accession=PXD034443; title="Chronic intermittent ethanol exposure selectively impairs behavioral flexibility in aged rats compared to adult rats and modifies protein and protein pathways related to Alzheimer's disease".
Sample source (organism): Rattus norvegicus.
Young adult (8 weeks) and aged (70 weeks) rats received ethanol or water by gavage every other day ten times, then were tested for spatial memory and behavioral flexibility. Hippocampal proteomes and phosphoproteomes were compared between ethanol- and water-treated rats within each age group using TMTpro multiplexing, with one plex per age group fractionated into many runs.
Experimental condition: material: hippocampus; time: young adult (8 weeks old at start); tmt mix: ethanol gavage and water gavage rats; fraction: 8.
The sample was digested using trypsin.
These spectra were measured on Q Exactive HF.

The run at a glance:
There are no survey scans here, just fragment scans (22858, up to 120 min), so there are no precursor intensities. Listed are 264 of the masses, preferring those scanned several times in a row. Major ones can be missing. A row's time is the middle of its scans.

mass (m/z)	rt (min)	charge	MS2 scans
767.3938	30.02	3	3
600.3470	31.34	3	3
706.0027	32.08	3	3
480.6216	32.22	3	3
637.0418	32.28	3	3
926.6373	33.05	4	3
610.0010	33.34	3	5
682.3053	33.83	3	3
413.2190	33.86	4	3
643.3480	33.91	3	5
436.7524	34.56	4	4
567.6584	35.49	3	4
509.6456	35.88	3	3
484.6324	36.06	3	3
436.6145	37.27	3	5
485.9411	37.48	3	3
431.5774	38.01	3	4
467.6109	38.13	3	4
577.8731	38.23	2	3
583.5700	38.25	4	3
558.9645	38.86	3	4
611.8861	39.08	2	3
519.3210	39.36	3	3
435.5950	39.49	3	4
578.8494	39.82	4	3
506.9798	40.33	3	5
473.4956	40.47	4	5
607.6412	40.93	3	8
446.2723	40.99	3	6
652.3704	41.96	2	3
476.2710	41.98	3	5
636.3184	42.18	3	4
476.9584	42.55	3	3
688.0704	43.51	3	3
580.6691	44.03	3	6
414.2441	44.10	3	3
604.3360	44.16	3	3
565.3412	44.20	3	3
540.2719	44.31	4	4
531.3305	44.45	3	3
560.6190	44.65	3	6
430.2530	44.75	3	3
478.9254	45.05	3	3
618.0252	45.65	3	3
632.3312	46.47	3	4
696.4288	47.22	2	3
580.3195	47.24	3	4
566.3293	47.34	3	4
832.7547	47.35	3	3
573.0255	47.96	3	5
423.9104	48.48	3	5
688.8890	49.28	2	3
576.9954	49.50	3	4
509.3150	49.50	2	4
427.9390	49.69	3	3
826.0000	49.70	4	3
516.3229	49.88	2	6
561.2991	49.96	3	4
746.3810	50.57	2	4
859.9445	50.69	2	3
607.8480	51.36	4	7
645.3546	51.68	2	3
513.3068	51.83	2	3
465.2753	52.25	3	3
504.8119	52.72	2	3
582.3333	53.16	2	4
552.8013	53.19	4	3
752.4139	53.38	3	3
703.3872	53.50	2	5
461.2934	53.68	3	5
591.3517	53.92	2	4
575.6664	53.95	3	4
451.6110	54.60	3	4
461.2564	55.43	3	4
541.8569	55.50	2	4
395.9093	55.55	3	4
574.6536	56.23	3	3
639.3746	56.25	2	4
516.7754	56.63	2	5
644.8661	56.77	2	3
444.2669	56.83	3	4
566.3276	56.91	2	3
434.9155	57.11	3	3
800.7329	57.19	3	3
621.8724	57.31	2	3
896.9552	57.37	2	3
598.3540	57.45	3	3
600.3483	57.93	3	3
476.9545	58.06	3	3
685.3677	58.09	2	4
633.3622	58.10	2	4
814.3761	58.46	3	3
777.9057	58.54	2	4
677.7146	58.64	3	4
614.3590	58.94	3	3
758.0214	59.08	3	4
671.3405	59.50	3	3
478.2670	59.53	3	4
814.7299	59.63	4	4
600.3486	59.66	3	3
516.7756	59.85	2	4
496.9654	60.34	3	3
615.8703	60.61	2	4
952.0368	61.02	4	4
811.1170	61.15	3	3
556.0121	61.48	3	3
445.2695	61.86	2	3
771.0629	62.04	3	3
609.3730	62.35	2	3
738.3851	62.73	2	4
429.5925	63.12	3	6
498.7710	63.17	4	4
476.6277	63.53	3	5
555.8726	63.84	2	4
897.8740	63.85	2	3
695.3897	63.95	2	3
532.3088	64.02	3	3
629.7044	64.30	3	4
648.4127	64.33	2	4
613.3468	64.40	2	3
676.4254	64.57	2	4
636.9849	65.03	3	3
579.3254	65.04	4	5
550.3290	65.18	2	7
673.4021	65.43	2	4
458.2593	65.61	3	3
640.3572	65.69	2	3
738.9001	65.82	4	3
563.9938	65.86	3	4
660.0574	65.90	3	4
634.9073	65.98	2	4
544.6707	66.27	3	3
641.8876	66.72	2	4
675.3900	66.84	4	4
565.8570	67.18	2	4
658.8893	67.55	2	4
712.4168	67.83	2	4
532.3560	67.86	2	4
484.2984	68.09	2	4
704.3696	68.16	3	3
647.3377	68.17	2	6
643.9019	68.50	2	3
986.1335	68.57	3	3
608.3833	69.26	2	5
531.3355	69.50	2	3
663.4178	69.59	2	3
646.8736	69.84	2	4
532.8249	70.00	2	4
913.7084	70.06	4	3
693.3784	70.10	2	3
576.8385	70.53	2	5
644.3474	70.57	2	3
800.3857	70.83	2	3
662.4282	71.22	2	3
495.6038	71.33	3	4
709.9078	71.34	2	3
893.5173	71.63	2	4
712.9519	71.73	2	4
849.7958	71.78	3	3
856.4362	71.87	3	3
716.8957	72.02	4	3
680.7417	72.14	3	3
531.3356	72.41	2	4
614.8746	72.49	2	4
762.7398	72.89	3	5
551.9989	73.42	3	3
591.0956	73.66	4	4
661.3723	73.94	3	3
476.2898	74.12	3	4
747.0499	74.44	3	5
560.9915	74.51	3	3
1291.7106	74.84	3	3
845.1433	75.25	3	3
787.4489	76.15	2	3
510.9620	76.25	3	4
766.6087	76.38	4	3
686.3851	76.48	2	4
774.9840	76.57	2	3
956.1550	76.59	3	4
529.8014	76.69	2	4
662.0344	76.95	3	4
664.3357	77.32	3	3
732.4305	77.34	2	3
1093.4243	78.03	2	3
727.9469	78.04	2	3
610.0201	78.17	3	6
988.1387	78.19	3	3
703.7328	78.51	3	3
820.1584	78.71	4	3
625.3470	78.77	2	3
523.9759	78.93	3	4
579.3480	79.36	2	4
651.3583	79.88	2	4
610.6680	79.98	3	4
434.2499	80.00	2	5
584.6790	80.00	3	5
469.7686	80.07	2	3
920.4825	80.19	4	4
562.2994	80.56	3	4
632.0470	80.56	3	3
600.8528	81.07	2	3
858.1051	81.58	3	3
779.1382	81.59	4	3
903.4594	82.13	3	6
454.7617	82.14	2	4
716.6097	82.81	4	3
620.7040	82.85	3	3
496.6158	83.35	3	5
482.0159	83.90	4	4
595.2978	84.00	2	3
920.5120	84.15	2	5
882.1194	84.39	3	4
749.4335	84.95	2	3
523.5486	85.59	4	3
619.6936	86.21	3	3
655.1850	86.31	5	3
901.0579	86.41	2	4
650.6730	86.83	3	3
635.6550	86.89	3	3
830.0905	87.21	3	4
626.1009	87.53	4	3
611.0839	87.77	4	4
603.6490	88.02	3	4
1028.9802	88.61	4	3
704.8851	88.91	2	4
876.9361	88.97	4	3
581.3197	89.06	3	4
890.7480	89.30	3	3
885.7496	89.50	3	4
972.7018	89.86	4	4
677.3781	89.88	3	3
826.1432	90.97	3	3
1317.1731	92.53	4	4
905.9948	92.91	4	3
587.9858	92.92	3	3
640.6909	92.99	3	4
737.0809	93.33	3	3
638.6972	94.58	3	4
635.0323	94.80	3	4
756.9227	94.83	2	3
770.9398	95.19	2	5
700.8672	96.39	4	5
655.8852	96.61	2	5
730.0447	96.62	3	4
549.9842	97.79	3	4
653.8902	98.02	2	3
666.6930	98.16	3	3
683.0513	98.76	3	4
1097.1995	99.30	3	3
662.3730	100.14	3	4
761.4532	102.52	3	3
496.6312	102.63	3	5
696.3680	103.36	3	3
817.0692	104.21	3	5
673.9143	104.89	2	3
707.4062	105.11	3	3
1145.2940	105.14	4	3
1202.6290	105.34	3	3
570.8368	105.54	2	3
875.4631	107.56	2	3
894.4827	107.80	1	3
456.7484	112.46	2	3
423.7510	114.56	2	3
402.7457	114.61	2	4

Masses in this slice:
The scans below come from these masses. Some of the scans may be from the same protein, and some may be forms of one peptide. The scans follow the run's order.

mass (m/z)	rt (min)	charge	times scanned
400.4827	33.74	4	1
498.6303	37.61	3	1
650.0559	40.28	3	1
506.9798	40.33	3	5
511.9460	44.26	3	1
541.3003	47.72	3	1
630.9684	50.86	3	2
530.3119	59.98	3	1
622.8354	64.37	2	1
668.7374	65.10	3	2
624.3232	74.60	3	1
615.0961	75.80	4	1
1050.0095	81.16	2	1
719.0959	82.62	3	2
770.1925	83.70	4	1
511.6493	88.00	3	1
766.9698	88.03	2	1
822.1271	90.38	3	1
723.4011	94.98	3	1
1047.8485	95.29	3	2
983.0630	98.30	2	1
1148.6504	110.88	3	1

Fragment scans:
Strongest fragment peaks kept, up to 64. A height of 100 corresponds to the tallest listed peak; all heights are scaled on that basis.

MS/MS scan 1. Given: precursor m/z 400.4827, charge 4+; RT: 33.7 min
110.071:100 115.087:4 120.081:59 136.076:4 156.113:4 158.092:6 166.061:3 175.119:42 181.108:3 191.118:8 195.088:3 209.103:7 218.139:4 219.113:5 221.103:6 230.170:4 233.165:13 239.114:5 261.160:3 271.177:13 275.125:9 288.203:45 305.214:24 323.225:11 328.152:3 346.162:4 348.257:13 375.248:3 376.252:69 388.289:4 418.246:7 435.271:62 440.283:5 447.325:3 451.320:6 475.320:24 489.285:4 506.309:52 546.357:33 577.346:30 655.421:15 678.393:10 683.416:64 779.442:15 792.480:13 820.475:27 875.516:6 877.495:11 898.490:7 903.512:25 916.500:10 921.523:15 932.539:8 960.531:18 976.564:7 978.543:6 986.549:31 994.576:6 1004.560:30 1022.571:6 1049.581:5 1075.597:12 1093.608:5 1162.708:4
Fragment annotation: 175.119 y1 +R; 288.203 y2 +I; 435.271 y3 +F; 218.139 y3^2; 506.309 y4 +A; 577.346 y5 +A; 678.393 y6 +T; 779.442 y7 +T; 916.500 y8 +H; 376.252 b1 +[+304.2071]-A; 475.320 b2 +V; 546.357 b3 +A; 683.416 b4 +H; 820.475 b5 +H; 921.523 b6 +T; 1022.571 b7 +T; 1093.608 b8 +A; 158.092 y1-NH3; 271.177 y2-NH3; 418.246 y3-NH3; 489.285 y4-NH3; 898.490 y8-H2O; 903.512 b6-H2O; 1004.560 b7-H2O; 1075.597 b8-H2O; 348.257 a1; 447.325 a2; 655.421 a4; 792.480 a5; 994.576 a7; 181.108 internal AH-CO; 191.118 internal AF-CO; 209.103 internal AH; 219.113 internal AF; 221.103 internal HT-H2O; 233.165 internal FI-CO; 239.114 internal HT; 261.160 internal FI; 275.125 internal HH; 346.162 internal AHH; 110.071 imm H; 120.081 imm F; 305.214 cleaved tag
Best candidate: [+304.2071]-AVAHHTTAAFIR 99%

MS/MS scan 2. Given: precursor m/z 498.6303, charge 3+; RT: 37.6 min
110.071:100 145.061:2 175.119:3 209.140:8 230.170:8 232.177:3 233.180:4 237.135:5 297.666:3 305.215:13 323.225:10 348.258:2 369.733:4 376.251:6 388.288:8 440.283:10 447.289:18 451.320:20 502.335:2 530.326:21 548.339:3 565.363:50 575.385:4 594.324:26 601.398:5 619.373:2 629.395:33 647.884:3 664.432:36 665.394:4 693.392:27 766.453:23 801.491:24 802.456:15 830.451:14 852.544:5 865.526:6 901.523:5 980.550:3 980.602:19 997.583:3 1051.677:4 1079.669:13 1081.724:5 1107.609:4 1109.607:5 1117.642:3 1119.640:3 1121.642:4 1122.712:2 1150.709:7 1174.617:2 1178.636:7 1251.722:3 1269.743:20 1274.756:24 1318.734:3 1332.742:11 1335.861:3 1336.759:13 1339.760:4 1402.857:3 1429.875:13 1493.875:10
Fragment annotation: 451.320 y1 +K[+304.2071]; 565.363 y2 +N; 664.432 y3 +V; 801.491 y4 +H; 376.251 b1 +[+304.2071]-A; 447.289 b2 +A; 594.324 b3 +M[+15.9949]; 693.392 b4 +V; 830.451 b5 +H; 548.339 y2-NH3; 530.326 b3-CH4SO; 629.395 b4-CH4SO; 766.453 b5-CH4SO; 865.526 b6-CH4SO; 348.258 a1; 665.394 a4; 802.456 a5; 1493.875 prec; 209.140 internal VH-CO; 237.135 internal VH; 110.071 imm H; 305.215 cleaved tag
Best candidate: [+304.2071]-AAM[+15.9949]VHVNK[+304.2071] 99%

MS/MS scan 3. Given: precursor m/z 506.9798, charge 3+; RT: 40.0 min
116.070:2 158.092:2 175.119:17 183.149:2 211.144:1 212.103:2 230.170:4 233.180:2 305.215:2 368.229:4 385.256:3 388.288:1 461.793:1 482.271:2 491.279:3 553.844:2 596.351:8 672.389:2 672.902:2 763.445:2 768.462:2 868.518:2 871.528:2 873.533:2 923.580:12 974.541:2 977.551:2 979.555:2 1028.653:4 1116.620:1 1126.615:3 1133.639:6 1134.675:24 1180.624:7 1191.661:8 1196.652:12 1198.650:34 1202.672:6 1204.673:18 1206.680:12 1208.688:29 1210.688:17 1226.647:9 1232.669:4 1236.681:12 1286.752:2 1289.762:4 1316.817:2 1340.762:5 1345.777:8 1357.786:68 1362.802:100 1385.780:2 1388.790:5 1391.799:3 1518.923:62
Fragment annotation: 175.119 y1 +R; 385.256 y3 +PL; 596.351 y5 +PN; 1028.653 y6 +K[+304.2071]; 491.279 b2 +[+304.2071]-GE; 923.580 b3 +K[+304.2071]; 1134.675 b5 +PN; 158.092 y1-NH3; 368.229 y3-NH3; 482.271 y4-NH3; 1518.923 prec; 305.215 cleaved tag
Best candidate: [+304.2071]-GEK[+304.2071]PNPLR 90%

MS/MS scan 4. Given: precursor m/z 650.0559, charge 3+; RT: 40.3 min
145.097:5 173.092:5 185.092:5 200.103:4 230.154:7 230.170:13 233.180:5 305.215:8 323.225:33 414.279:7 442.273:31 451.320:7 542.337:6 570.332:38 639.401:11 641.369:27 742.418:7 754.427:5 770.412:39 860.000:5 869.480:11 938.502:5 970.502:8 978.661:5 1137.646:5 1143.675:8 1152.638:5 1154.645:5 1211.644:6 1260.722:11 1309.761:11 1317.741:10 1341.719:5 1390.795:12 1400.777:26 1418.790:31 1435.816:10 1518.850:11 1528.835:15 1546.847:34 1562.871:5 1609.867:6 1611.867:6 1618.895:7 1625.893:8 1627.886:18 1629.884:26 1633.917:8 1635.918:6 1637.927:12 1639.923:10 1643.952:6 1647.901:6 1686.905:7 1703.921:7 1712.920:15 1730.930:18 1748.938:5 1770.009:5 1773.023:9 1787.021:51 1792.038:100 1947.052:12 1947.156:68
Fragment annotation: 451.320 y1 +K[+304.2071]; 639.401 y3 +ST; 754.427 y4 +D; 970.502 y6 +SE; 1211.644 y8 +LQ; 978.661 b3 +[+304.2071]-K[+304.2071]LQ; 1309.761 b6 +SED; 305.215 cleaved tag
Best candidate: [+304.2071]-K[+304.2071]LQSEDSTK[+304.2071] 90%

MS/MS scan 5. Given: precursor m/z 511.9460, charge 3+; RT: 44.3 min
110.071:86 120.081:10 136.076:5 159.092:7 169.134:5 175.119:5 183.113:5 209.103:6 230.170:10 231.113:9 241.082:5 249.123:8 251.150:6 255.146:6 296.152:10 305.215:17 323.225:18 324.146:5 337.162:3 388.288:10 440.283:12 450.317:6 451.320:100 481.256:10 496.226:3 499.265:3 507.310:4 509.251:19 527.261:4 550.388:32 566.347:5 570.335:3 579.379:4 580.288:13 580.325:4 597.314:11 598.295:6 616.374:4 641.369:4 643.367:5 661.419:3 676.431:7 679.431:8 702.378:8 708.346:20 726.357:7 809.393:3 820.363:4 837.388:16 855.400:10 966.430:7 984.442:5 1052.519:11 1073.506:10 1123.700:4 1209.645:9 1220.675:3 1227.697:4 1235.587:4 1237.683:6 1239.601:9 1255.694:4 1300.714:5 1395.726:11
Fragment annotation: 451.320 y1 +K[+304.2071]; 550.388 y2 +V; 679.431 y3 +E; 527.261 b4; 598.295 b5 +A; 726.357 b6 +Q; 855.400 b7 +E; 984.442 b8 +E; 661.419 y3-H2O; 509.251 b4-H2O; 580.288 b5-H2O; 708.346 b6-H2O; 837.388 b7-H2O; 966.430 b8-H2O; 249.123 a2; 499.265 a4; 209.103 internal HA; 251.150 internal LH; 337.162 internal HAQ; 110.071 imm H; 120.081 imm F; 305.215 cleaved tag
Best candidate: EFLHAQEEVK[+304.2071] 99%

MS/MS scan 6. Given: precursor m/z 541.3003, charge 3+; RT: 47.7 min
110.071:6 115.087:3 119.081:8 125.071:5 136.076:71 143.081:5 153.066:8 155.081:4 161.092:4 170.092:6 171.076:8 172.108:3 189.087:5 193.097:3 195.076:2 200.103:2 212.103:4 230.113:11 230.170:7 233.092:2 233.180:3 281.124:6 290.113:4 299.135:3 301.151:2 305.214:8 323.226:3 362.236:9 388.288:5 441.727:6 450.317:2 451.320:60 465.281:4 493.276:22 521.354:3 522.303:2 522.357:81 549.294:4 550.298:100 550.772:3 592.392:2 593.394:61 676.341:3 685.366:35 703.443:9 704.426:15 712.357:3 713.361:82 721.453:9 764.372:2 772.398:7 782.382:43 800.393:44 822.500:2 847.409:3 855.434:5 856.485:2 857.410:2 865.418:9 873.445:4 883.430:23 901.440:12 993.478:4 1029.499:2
Fragment annotation: 451.320 y1 +K[+304.2071]; 522.357 y2 +A; 593.394 y3 +A; 721.453 y4 +Q; 822.500 y5 +T; 362.236 b1 +[+304.2071]-G; 493.276 b2 +M; 550.298 b3 +G; 713.361 b4 +Y; 800.393 b5 +S; 901.440 b6 +T; 1029.499 b7 +Q; 703.443 y4-H2O; 704.426 y4-NH3; 782.382 b5-H2O; 883.430 b6-H2O; 465.281 a2; 522.303 a3; 685.366 a4; 772.398 a5; 873.445 a6; 115.087 internal AA-CO; 143.081 internal AA; 161.092 internal ST-CO; 171.076 internal ST-H2O; 172.108 internal QA-CO; 189.087 internal ST; 200.103 internal QA; 212.103 internal TQ-H2O; 230.113 internal TQ; 301.151 internal TQA; 136.076 imm Y; 305.214 cleaved tag
Best candidate: [+304.2071]-GMGYSTQAAK[+304.2071] 99%

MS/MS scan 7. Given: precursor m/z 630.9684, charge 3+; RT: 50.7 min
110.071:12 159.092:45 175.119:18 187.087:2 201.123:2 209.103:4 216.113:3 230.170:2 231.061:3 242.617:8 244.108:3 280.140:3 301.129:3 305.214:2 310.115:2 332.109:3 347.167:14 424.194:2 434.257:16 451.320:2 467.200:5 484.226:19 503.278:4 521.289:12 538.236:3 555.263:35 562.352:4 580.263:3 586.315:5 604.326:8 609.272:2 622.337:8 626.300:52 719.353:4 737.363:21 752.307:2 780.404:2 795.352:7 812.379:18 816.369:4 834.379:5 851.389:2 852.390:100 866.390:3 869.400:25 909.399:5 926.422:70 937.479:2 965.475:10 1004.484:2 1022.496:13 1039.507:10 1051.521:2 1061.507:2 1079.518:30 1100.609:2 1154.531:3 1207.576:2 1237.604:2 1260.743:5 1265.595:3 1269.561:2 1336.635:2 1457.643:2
Fragment annotation: 175.119 y1 +R; 347.167 y3 +GD; 484.226 y4 +H; 242.617 y4^2; 555.263 y5 +A; 626.300 y6 +A; 812.379 y7 +W; 869.400 y8 +G; 926.422 y9 +G; 1039.507 y10 +L; 1154.531 y11 +D; 1269.561 y12 +D; 1457.643 y14 +ST; 434.257 b1 +[+304.2071]-E; 521.289 b2 +S; 622.337 b3 +T; 737.363 b4 +D; 852.390 b5 +D; 965.475 b6 +L; 1022.496 b7 +G; 1079.518 b8 +G; 1265.595 b9 +W; 1336.635 b10 +A; 467.200 y4-NH3; 538.236 y5-NH3; 609.272 y6-NH3; 795.352 y7-NH3; 851.389 y8-H2O; 909.399 y9-NH3; 503.278 b2-H2O; 604.326 b3-H2O; 719.353 b4-H2O; 834.379 b5-H2O; 1004.484 b7-H2O; 1061.507 b8-H2O; 937.479 a6; 1051.521 a8; 1237.604 a9; 209.103 internal AH; 216.113 internal GW-CO; 231.061 internal DD; 244.108 internal GW; 280.140 internal AAH; 301.129 internal GGW; 310.115 internal HGD; 332.109 internal TDD; 110.071 imm H; 159.092 imm W; 305.214 cleaved tag
Best candidate: [+304.2071]-ESTDDLGGWAAHGDR 99%

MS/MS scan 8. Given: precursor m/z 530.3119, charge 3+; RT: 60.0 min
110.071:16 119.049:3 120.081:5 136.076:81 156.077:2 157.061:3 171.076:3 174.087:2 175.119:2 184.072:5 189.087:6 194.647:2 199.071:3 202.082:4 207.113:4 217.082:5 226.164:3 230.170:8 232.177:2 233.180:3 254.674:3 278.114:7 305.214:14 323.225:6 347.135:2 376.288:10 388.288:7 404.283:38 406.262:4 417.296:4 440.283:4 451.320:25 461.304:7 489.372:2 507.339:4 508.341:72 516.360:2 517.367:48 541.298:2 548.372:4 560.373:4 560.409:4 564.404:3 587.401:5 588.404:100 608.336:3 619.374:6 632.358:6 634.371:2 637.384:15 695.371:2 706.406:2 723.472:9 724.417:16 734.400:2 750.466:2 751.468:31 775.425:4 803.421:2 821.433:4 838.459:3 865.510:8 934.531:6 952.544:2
Fragment annotation: 451.320 y1 +K[+304.2071]; 226.164 y1^2; 508.341 y2 +G; 254.674 y2^2; 637.384 y3 +E; 724.417 y4 +S; 838.459 y5 +N; 404.283 b1 +[+304.2071]-V; 517.367 b2 +I; 588.404 b3 +A; 751.468 b4 +Y; 865.510 b5 +N; 952.544 b6 +S; 619.374 y3-H2O; 706.406 y4-H2O; 821.433 y5-NH3; 934.531 b6-H2O; 376.288 a1; 489.372 a2; 560.409 a3; 723.472 a4; 174.087 internal NS-CO; 184.072 internal NS-H2O; 189.087 internal SE-CO; 199.071 internal SE-H2O; 202.082 internal NS; 217.082 internal SE; 278.114 internal YN; 136.076 imm Y; 305.214 cleaved tag
Best candidate: [+304.2071]-VIAYNSEGK[+304.2071] 99%

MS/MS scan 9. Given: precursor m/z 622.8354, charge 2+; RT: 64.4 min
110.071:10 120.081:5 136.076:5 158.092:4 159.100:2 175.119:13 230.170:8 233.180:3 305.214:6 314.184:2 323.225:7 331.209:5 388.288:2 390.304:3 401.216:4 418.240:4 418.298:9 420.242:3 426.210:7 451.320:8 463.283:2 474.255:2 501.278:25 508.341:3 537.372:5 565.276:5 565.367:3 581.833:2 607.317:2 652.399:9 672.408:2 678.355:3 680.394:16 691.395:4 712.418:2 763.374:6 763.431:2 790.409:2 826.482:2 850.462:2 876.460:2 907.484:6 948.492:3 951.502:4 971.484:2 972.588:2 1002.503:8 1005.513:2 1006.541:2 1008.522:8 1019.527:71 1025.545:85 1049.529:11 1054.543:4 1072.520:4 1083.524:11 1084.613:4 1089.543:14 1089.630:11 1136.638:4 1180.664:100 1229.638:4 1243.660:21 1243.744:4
Fragment annotation: 175.119 y1 +R; 331.209 y3 +GV; 418.240 y4 +S; 565.276 y5 +M[+15.9949]; 418.298 b1 +[+304.2071]-L; 565.367 b2 +F; 680.394 b3 +D; 971.484 b6 +M[+15.9949]SG; 158.092 y1-NH3; 314.184 y3-NH3; 401.216 y4-NH3; 501.278 y5-CH4SO; 763.374 y7-CH4SO; 763.431 b4-CH4SO; 850.462 b5-CH4SO; 907.484 b6-CH4SO; 390.304 a1; 537.372 a2; 652.399 a3; 120.081 imm F; 305.214 cleaved tag
Best candidate: [+304.2071]-LFDM[+15.9949]SGVR 90%

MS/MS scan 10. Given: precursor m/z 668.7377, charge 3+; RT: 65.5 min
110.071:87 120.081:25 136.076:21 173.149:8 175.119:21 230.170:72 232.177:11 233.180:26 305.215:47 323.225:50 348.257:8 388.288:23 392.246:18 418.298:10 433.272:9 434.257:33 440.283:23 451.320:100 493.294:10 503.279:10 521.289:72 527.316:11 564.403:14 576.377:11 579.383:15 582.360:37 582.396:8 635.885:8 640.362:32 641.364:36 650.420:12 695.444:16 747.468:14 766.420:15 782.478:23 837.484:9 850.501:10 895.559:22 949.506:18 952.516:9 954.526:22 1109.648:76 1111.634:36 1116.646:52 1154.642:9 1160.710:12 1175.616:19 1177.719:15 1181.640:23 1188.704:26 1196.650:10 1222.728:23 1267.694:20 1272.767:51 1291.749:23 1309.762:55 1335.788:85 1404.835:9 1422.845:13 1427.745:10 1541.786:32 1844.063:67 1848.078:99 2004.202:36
Fragment annotation: 451.320 y1 +K[+304.2071]; 582.360 y2 +M; 695.444 y3 +I; 782.478 y4 +S; 895.559 y5 +L; 1196.650 y8 +GED; 1267.694 y9 +A; 1109.648 b5; 1222.728 b6 +L; 1309.762 b7 +S; 1422.845 b8 +I; 1291.749 b7-H2O; 1404.835 b8-H2O; 2004.202 prec; 305.215 cleaved tag
Best candidate: [+304.2071]-K[+304.2071]AGEDLSIMK[+304.2071] 99%

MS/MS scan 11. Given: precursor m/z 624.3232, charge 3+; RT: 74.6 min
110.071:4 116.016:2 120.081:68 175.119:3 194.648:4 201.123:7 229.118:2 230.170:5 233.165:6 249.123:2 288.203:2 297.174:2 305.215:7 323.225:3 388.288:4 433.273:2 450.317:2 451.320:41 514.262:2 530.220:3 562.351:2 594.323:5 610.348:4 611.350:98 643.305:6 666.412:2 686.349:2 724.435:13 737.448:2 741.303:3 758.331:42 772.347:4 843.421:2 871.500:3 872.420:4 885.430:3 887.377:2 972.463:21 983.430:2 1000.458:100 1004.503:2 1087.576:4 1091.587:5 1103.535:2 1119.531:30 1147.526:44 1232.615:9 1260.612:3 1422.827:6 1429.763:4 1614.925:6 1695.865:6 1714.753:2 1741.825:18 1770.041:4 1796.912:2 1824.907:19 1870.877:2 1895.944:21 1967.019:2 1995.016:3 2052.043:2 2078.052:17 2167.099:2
Fragment annotation: 451.320 y1 +K[+304.2071]; 611.350 y2 +C[+57.0215]; 724.435 y3 +I; 871.500 y4 +F; 229.118 b2 +DI; 514.262 b4 +ER; 643.305 b5 +E; 758.331 b6 +D; 1000.458 b8 +IE; 1147.526 b9 +F; 1260.612 b10 +I; 594.323 y2-NH3; 249.123 b4-NH3^2; 741.303 b6-NH3; 983.430 b8-NH3; 201.123 a2; 972.463 a8; 1119.531 a9; 1232.615 a10; 530.220 internal ERED; 120.081 imm F; 305.215 cleaved tag
Best candidate: DIEREDIEFIC[+57.0215]K[+304.2071] 99%

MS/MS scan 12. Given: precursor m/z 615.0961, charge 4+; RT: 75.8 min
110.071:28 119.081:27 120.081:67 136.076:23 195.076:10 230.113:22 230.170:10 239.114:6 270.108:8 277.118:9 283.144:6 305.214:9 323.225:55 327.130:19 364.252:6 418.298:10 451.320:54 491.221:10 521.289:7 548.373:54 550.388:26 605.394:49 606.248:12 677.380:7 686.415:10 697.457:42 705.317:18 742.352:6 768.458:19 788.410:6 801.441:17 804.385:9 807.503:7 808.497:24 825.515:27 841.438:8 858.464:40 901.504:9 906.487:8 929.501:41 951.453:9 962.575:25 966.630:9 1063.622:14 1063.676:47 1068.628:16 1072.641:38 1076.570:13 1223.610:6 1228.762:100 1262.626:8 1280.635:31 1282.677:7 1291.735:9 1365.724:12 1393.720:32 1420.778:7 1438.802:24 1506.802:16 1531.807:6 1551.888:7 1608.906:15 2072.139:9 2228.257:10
Fragment annotation: 451.320 y1 +K[+304.2071]; 550.388 y2 +V; 697.457 y3 +F; 825.515 y4 +Q; 962.575 y5 +H; 1063.622 y6 +T; 1291.735 y8 +EV; 1438.802 y9 +F; 1551.888 y10 +I; 1608.906 y11 +G; 906.487 b6; 807.503 y4-H2O; 1420.778 y9-H2O; 110.071 imm H; 120.081 imm F; 305.214 cleaved tag
Best candidate: [+304.2071]-TQESVGIFEVTHQFVK[+304.2071] 99%

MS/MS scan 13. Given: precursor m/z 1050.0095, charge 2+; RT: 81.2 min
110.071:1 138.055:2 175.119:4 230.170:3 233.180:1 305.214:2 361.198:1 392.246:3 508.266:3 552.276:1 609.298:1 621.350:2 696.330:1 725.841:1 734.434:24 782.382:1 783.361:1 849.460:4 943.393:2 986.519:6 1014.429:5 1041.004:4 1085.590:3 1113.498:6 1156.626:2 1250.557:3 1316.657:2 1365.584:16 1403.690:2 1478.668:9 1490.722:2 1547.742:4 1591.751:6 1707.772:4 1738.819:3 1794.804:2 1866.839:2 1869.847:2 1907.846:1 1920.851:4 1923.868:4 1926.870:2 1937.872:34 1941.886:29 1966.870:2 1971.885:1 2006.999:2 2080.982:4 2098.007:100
Fragment annotation: 175.119 y1 +R; 361.198 y2 +W; 508.266 y3 +F; 621.350 y4 +I; 734.434 y5 +L; 849.460 y6 +D; 986.519 y7 +H; 1085.590 y8 +V; 1156.626 y9 +A; 1316.657 y10 +C[+57.0215]; 1403.690 y11 +S; 1490.722 y12 +S; 1547.742 y13 +G; 1707.772 y14 +C[+57.0215]; 392.246 b1 +[+304.2071]-S; 552.276 b2 +C[+57.0215]; 609.298 b3 +G; 696.330 b4 +S; 783.361 b5 +S; 943.393 b6 +C[+57.0215]; 1014.429 b7 +A; 1113.498 b8 +V; 1250.557 b9 +H; 1365.584 b10 +D; 1478.668 b11 +L; 1591.751 b12 +I; 1738.819 b13 +F; 1041.004 prec-H2O^2; 110.071 imm H; 305.214 cleaved tag
Best candidate: [+304.2071]-SC[+57.0215]GSSC[+57.0215]AVHDLIFWR 99%

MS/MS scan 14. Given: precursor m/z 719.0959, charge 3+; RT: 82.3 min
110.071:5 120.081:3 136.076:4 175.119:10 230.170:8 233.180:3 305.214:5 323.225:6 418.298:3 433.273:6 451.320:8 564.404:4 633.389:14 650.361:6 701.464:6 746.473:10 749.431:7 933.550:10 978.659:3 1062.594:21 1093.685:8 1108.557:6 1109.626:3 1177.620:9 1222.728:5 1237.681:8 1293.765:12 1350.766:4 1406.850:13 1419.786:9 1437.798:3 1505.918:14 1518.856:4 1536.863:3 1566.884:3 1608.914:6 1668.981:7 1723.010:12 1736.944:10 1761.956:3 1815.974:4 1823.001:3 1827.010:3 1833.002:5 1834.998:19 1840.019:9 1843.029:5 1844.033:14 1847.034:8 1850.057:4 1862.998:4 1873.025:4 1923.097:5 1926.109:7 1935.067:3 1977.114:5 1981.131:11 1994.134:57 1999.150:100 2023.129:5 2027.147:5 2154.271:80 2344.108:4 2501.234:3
Fragment annotation: 175.119 y1 +R; 650.361 y5; 749.431 y6 +V; 933.550 y8 +AI; 1062.594 y9 +E; 1177.620 y10 +D; 1723.010 y12 +LK[+304.2071]; 433.273 b1 +[+304.2071]-Q; 978.659 b3 +LK[+304.2071]; 1093.685 b4 +D; 1222.728 b5 +E; 1293.765 b6 +A; 1406.850 b7 +I; 1505.918 b8 +V; 1668.981 b9 +Y; 136.076 imm Y; 305.214 cleaved tag
Best candidate: [+304.2071]-QLK[+304.2071]DEAIVYLAQR 99%

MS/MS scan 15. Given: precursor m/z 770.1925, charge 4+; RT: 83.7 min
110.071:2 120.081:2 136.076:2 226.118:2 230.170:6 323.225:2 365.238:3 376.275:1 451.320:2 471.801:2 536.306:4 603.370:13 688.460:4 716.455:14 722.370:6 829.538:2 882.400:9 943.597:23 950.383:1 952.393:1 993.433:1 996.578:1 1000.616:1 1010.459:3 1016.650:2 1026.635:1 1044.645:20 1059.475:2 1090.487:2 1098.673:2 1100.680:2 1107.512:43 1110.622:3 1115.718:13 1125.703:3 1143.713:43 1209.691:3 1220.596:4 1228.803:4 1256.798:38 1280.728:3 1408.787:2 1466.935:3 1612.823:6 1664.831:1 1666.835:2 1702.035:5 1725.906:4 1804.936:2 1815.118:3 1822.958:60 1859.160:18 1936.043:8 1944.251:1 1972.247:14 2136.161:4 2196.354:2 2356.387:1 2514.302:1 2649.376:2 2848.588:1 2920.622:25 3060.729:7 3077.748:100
Fragment annotation: -
Best candidate: not identified

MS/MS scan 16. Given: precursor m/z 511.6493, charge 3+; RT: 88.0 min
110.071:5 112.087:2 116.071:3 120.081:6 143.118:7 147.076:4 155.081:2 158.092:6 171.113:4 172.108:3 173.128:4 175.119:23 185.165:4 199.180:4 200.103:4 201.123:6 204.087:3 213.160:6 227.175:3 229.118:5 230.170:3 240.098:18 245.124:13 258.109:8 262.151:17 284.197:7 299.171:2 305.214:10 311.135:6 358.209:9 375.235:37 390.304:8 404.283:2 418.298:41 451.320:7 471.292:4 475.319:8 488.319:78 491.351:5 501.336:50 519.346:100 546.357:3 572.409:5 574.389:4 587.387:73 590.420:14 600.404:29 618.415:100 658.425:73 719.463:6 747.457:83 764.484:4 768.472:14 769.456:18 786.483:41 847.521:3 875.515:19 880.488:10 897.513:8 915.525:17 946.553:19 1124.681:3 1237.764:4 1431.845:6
Fragment annotation: 175.119 y1 +R; 262.151 y2 +S; 375.235 y3 +L; 488.319 y4 +L; 587.387 y5 +V; 658.425 y6 +A; 786.483 y7 +Q; 915.525 y8 +E; 418.298 b1 +[+304.2071]-L; 519.346 b2 +T; 618.415 b3 +V; 747.457 b4 +E; 875.515 b5 +Q; 946.553 b6 +A; 158.092 y1-NH3; 245.124 y2-NH3; 358.209 y3-NH3; 471.292 y4-NH3; 768.472 y7-H2O; 769.456 y7-NH3; 897.513 y8-H2O; 501.336 b2-H2O; 600.404 b3-H2O; 390.304 a1; 491.351 a2; 590.420 a3; 719.463 a4; 847.521 a5; 143.118 internal AV-CO; 171.113 internal AV; 172.108 internal QA-CO; 173.128 internal TV-CO; 185.165 internal VL-CO; 199.180 internal LL-CO; 200.103 internal QA; 201.123 internal TV; 213.160 internal VL; 227.175 internal LL; 229.118 internal VE; 240.098 internal EQ-H2O; 258.109 internal EQ; 284.197 internal AVL; 299.171 internal QAV; 112.087 imm R-NH3; 305.214 cleaved tag
Best candidate: [+304.2071]-LTVEQAVLLSR 99%

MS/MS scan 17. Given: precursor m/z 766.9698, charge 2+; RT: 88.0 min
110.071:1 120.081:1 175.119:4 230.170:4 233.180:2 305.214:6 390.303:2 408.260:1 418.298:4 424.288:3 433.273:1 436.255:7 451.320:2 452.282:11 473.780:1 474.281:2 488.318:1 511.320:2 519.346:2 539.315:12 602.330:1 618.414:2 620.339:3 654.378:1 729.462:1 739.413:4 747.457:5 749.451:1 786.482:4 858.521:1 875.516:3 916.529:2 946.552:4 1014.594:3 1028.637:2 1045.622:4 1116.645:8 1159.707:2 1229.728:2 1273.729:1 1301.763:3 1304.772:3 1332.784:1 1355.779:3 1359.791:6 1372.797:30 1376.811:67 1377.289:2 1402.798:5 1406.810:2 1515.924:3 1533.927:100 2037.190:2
Same neutral mass as scan 16, at another charge and at about the same time. Recurring here: scan 16's b2, b3, b4, b5, b6, y1, y4 and y7.
Fragment annotation: 175.119 y1 +R; 488.318 y4 +LLS; 786.482 y7 +QAV; 1014.594 y9 +VE; 418.298 b1 +[+304.2071]-L; 519.346 b2 +T; 618.414 b3 +V; 747.457 b4 +E; 875.516 b5 +Q; 946.552 b6 +A; 1045.622 b7 +V; 390.303 a1; 305.214 cleaved tag
Best candidate: [+304.2071]-LTVEQAVLLSR 90%

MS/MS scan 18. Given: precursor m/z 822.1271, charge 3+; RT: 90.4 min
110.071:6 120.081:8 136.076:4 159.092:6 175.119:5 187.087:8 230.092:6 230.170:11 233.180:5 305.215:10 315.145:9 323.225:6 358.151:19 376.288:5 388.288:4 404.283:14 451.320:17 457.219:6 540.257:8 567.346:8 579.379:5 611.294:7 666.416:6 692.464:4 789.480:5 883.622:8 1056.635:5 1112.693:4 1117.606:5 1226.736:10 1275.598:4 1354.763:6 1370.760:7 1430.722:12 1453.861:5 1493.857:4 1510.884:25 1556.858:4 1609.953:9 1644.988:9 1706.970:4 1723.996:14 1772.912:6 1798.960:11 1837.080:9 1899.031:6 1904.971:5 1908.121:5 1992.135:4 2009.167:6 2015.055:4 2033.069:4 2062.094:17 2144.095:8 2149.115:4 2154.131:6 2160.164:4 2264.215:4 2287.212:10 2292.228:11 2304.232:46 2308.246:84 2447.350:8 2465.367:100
Fragment annotation: 451.320 y1 +K[+304.2071]; 579.379 y2 +Q; 692.464 y3 +L; 1370.760 y9; 1556.858 y11 +SV; 1798.960 y14 +GNA; 404.283 b1 +[+304.2071]-V; 567.346 b2 +Y; 666.416 b3 +V; 1430.722 b11; 1772.912 b14 +ITQ; 376.288 a1; 136.076 imm Y; 305.215 cleaved tag
Best candidate: [+304.2071]-VYVGNASVAQDITQLQK[+304.2071] + a sodium ion in place of a proton (+21.982 Da) (site open) 90%

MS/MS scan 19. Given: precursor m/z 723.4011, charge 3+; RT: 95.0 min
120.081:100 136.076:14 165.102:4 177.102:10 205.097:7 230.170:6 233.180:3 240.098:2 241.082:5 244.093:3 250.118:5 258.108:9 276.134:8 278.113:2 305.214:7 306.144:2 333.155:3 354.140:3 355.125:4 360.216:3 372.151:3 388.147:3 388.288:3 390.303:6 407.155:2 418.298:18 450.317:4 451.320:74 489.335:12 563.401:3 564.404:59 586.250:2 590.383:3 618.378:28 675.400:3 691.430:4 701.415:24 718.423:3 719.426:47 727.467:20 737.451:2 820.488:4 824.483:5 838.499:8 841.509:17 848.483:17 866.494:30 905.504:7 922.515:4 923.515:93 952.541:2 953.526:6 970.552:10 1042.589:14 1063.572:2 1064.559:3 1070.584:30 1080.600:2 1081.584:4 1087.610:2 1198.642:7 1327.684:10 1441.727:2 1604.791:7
Fragment annotation: 451.320 y1 +K[+304.2071]; 564.404 y2 +I; 727.467 y3 +Y; 841.509 y4 +N; 970.552 y5 +E; 418.298 b1 +[+304.2071]-I; 489.335 b2 +A; 618.378 b3 +E; 719.426 b4 +T; 866.494 b5 +F; 923.515 b6 +G; 1070.584 b7 +F; 1198.642 b8 +Q; 1327.684 b9 +E; 1441.727 b10 +N; 1604.791 b11 +Y; 824.483 y4-NH3; 952.541 y5-H2O; 953.526 y5-NH3; 1080.600 y6-H2O; 1081.584 y6-NH3; 701.415 b4-H2O; 848.483 b5-H2O; 905.504 b6-H2O; 390.303 a1; 590.383 a3; 691.430 a4; 838.499 a5; 1042.589 a7; 177.102 internal FG-CO; 205.097 internal FG; 240.098 internal QE-H2O; 244.093 internal EN; 250.118 internal NY-CO; 258.108 internal QE; 276.134 internal FQ; 278.113 internal NY; 306.144 internal TFG; 333.155 internal GFQ; 354.140 internal QEN-H2O; 372.151 internal QEN; 407.155 internal ENY; 120.081 imm F; 136.076 imm Y; 305.214 cleaved tag
Best candidate: [+304.2071]-IAETFGFQENYIK[+304.2071] 99%

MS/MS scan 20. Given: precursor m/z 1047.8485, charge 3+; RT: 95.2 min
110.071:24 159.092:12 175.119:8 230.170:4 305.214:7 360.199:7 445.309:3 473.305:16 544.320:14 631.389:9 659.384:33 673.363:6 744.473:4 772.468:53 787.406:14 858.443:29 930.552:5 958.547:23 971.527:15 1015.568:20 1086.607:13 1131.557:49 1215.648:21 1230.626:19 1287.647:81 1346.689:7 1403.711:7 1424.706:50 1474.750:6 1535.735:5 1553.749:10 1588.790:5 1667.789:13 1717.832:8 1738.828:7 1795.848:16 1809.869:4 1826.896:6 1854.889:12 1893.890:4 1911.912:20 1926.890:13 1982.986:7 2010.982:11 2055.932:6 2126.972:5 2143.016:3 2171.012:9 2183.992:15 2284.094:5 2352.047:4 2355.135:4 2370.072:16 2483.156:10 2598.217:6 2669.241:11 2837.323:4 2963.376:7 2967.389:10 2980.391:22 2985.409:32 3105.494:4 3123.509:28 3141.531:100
Fragment annotation: 175.119 y1 +R; 360.199 y3 +NA; 544.320 y5 +AI; 673.363 y6 +E; 787.406 y7 +N; 858.443 y8 +A; 971.527 y9 +I; 1131.557 y10 +C[+57.0215]; 1230.626 y11 +V; 1287.647 y12 +G; 1424.706 y13 +H; 1553.749 y14 +E; 1667.789 y15 +N; 1738.828 y16 +A; 1795.848 y17 +G; 1926.890 y18 +M; 2055.932 y19 +E; 2126.972 y20 +A; 2183.992 y21 +G; 2370.072 y22 +W; 2483.156 y23 +L; 473.305 b2 +[+304.2071]-PA; 659.384 b3 +W; 772.468 b4 +L; 958.547 b5 +W; 1015.568 b6 +G; 1086.607 b7 +A; 1215.648 b8 +E; 1346.689 b9 +M; 1403.711 b10 +G; 1474.750 b11 +A; 1588.790 b12 +N; 1717.832 b13 +E; 1854.889 b14 +H; 1911.912 b15 +G; 2010.982 b16 +V; 2171.012 b17 +C[+57.0215]; 2284.094 b18 +I; 2355.135 b19 +A; 2598.217 b21 +NE; 2669.241 b22 +A; 1535.735 y14-H2O; 2352.047 y22-H2O; 1893.890 b15-H2O; 445.309 a2; 631.389 a3; 744.473 a4; 930.552 a5; 1826.896 a14; 1982.986 a16; 2143.016 a17; 3141.531 prec; 110.071 imm H; 159.092 imm W; 305.214 cleaved tag
Best candidate: [+304.2071]-PAWLWGAEMGANEHGVC[+57.0215]IANEAINAR 99%

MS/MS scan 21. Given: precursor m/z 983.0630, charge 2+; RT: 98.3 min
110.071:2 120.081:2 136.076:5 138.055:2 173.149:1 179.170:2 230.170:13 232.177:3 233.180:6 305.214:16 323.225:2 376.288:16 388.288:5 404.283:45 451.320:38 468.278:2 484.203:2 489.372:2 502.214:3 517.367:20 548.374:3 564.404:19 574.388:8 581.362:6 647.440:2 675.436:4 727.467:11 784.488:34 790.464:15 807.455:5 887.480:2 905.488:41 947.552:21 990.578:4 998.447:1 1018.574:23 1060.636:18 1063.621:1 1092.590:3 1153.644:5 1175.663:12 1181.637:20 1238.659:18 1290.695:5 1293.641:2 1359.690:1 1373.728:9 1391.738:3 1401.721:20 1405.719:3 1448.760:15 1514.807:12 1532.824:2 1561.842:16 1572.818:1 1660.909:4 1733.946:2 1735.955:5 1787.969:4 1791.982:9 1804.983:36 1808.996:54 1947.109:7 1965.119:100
Fragment annotation: 451.320 y1 +K[+304.2071]; 564.404 y2 +L; 727.467 y3 +Y; 784.488 y4 +G; 947.552 y5 +Y; 1060.636 y6 +L; 1175.663 y7 +D; 1290.695 y8 +D; 1391.738 y9 +T; 1448.760 y10 +G; 1561.842 y11 +L; 404.283 b1 +[+304.2071]-V; 517.367 b2 +L; 574.388 b3 +G; 675.436 b4 +T; 790.464 b5 +D; 905.488 b6 +D; 1018.574 b7 +L; 1181.637 b8 +Y; 1238.659 b9 +G; 1401.721 b10 +Y; 1514.807 b11 +L; 1373.728 y9-H2O; 887.480 b6-H2O; 376.288 a1; 489.372 a2; 647.440 a4; 990.578 a7; 1153.644 a8; 1965.119 prec; 136.076 imm Y; 305.214 cleaved tag
Best candidate: [+304.2071]-VLGTDDLYGYLK[+304.2071] 99%

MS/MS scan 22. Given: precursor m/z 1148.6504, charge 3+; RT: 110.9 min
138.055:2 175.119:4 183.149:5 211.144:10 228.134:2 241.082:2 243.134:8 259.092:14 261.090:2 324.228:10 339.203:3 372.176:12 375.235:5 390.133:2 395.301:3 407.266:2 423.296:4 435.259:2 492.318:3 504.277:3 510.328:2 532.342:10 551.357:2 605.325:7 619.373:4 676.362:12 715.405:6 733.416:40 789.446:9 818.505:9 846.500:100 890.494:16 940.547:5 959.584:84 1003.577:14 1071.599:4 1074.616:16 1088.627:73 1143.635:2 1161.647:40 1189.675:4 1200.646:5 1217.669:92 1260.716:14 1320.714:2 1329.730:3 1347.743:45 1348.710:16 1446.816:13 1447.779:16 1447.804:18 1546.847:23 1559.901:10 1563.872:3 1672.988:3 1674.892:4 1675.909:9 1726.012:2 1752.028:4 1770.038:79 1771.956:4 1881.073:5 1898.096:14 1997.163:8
Fragment annotation: 175.119 y1 +R; 375.235 y3 +TV; 504.277 y4 +E; 605.325 y5 +T; 676.362 y6 +A; 789.446 y7 +L; 890.494 y8 +T; 1003.577 y9 +L; 1074.616 y10 +A; 1161.647 y11 +S; 1260.716 y12 +V; 1347.743 y13 +S; 1446.816 y14 +V; 1559.901 y15 +L; 1672.988 y16 +L; 1770.038 y17 +P; 1898.096 y18 +Q; 1997.163 y19 +V; 532.342 b3 +[+304.2071]-GGI; 619.373 b4 +S; 733.416 b5 +N; 846.500 b6 +I; 959.584 b7 +L; 1088.627 b8 +E; 1217.669 b9 +E; 1348.710 b10 +M; 1447.779 b11 +V; 1546.847 b12 +V; 1674.892 b13 +Q; 1771.956 b14 +P; 1143.635 y11-H2O; 1329.730 y13-H2O; 1752.028 y17-H2O; 1881.073 y18-NH3; 940.547 y18-H2O^2; 1447.804 y27-H2O^2; 715.405 b5-H2O; 1071.599 b8-NH3; 1200.646 b9-NH3; 818.505 a6; 1189.675 a9; 1320.714 a10; 183.149 internal PL-CO; 211.144 internal PL; 228.134 internal NI; 241.082 internal EE-H2O; 243.134 internal LE; 259.092 internal EE; 261.090 internal EM; 324.228 internal PLL; 339.203 internal QPL; 372.176 internal LEE; 390.133 internal EEM; 423.296 internal PLLV; 510.328 internal PLLVS
Best candidate: [+304.2071]-GGISNILEEMVVQPLLVSVSALTLATETVR 99%

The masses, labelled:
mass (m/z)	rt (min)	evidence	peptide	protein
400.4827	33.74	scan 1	[+304.2071]-AVAHHTTAAFIR	Psmc4
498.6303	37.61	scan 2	[+304.2071]-AAM[+15.9949]VHVNK[+304.2071]	Rtn3
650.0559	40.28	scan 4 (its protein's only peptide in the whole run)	[+304.2071]-K[+304.2071]LQSEDSTK[+304.2071]	Baz1b (rests on one peptide)
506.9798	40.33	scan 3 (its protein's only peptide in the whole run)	[+304.2071]-GEK[+304.2071]PNPLR	Pafah1b2 (rests on one peptide)
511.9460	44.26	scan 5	EFLHAQEEVK[+304.2071]	Psmc4
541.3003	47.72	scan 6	[+304.2071]-GMGYSTQAAK[+304.2071]	Nub1
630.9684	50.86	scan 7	[+304.2071]-ESTDDLGGWAAHGDR	Rtn3
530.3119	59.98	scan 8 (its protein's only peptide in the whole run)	[+304.2071]-VIAYNSEGK[+304.2071]	Fndc3a (rests on one peptide)
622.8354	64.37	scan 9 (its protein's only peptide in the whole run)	[+304.2071]-LFDM[+15.9949]SGVR	Wdr37 (rests on one peptide)
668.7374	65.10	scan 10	[+304.2071]-K[+304.2071]AGEDLSIMK[+304.2071]	Zzef1
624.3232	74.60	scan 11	DIEREDIEFIC[+57.0215]K[+304.2071]	Cct4
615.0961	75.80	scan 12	[+304.2071]-TQESVGIFEVTHQFVK[+304.2071]	Czib
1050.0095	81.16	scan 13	[+304.2071]-SC[+57.0215]GSSC[+57.0215]AVHDLIFWR	a variant or close relative of Rtn3
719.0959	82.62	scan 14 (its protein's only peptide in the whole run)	[+304.2071]-QLK[+304.2071]DEAIVYLAQR	Fbxl15 (rests on one peptide)
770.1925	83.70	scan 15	no label	-
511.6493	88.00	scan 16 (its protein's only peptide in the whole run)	[+304.2071]-LTVEQAVLLSR	Atpaf2 (rests on one peptide)
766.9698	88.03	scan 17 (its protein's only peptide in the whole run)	[+304.2071]-LTVEQAVLLSR	Atpaf2 (rests on one peptide)
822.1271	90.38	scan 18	[+304.2071]-VYVGNASVAQDITQLQK[+304.2071] plus a sodium ion in place of a proton (+21.982 Da), site not determined	Dusp3
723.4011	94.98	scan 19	[+304.2071]-IAETFGFQENYIK[+304.2071]	Nub1
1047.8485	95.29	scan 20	[+304.2071]-PAWLWGAEMGANEHGVC[+57.0215]IANEAINAR	Scrn1
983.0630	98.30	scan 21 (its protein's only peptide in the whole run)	[+304.2071]-VLGTDDLYGYLK[+304.2071]	Csnk2a2 (rests on one peptide)
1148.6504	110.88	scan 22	[+304.2071]-GGISNILEEMVVQPLLVSVSALTLATETVR	Cct4

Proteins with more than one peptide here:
- Scans 1 and 5: 2 peptides of 26S proteasome regulatory subunit 6B (Psmc4, Q63570). These scans cover residues 71-80 and 218-229 of its 418 residues.
- Scans 2, 7 and 13: 3 peptides of Reticulon-3 (Rtn3, Q6RJR6) or of its close relatives.
- Scans 6 and 19: 2 peptides of Negative regulator of ubiquitin-like proteins 1 (Nub1, A0ABK0LZ87). These scans cover residues 124-136 and 447-456 of its 621 residues.
- Scans 11 and 22: 2 peptides of T-complex protein 1 subunit delta (Cct4, Q7TPB1). These scans cover residues 327-338 and 498-527 of its 539 residues.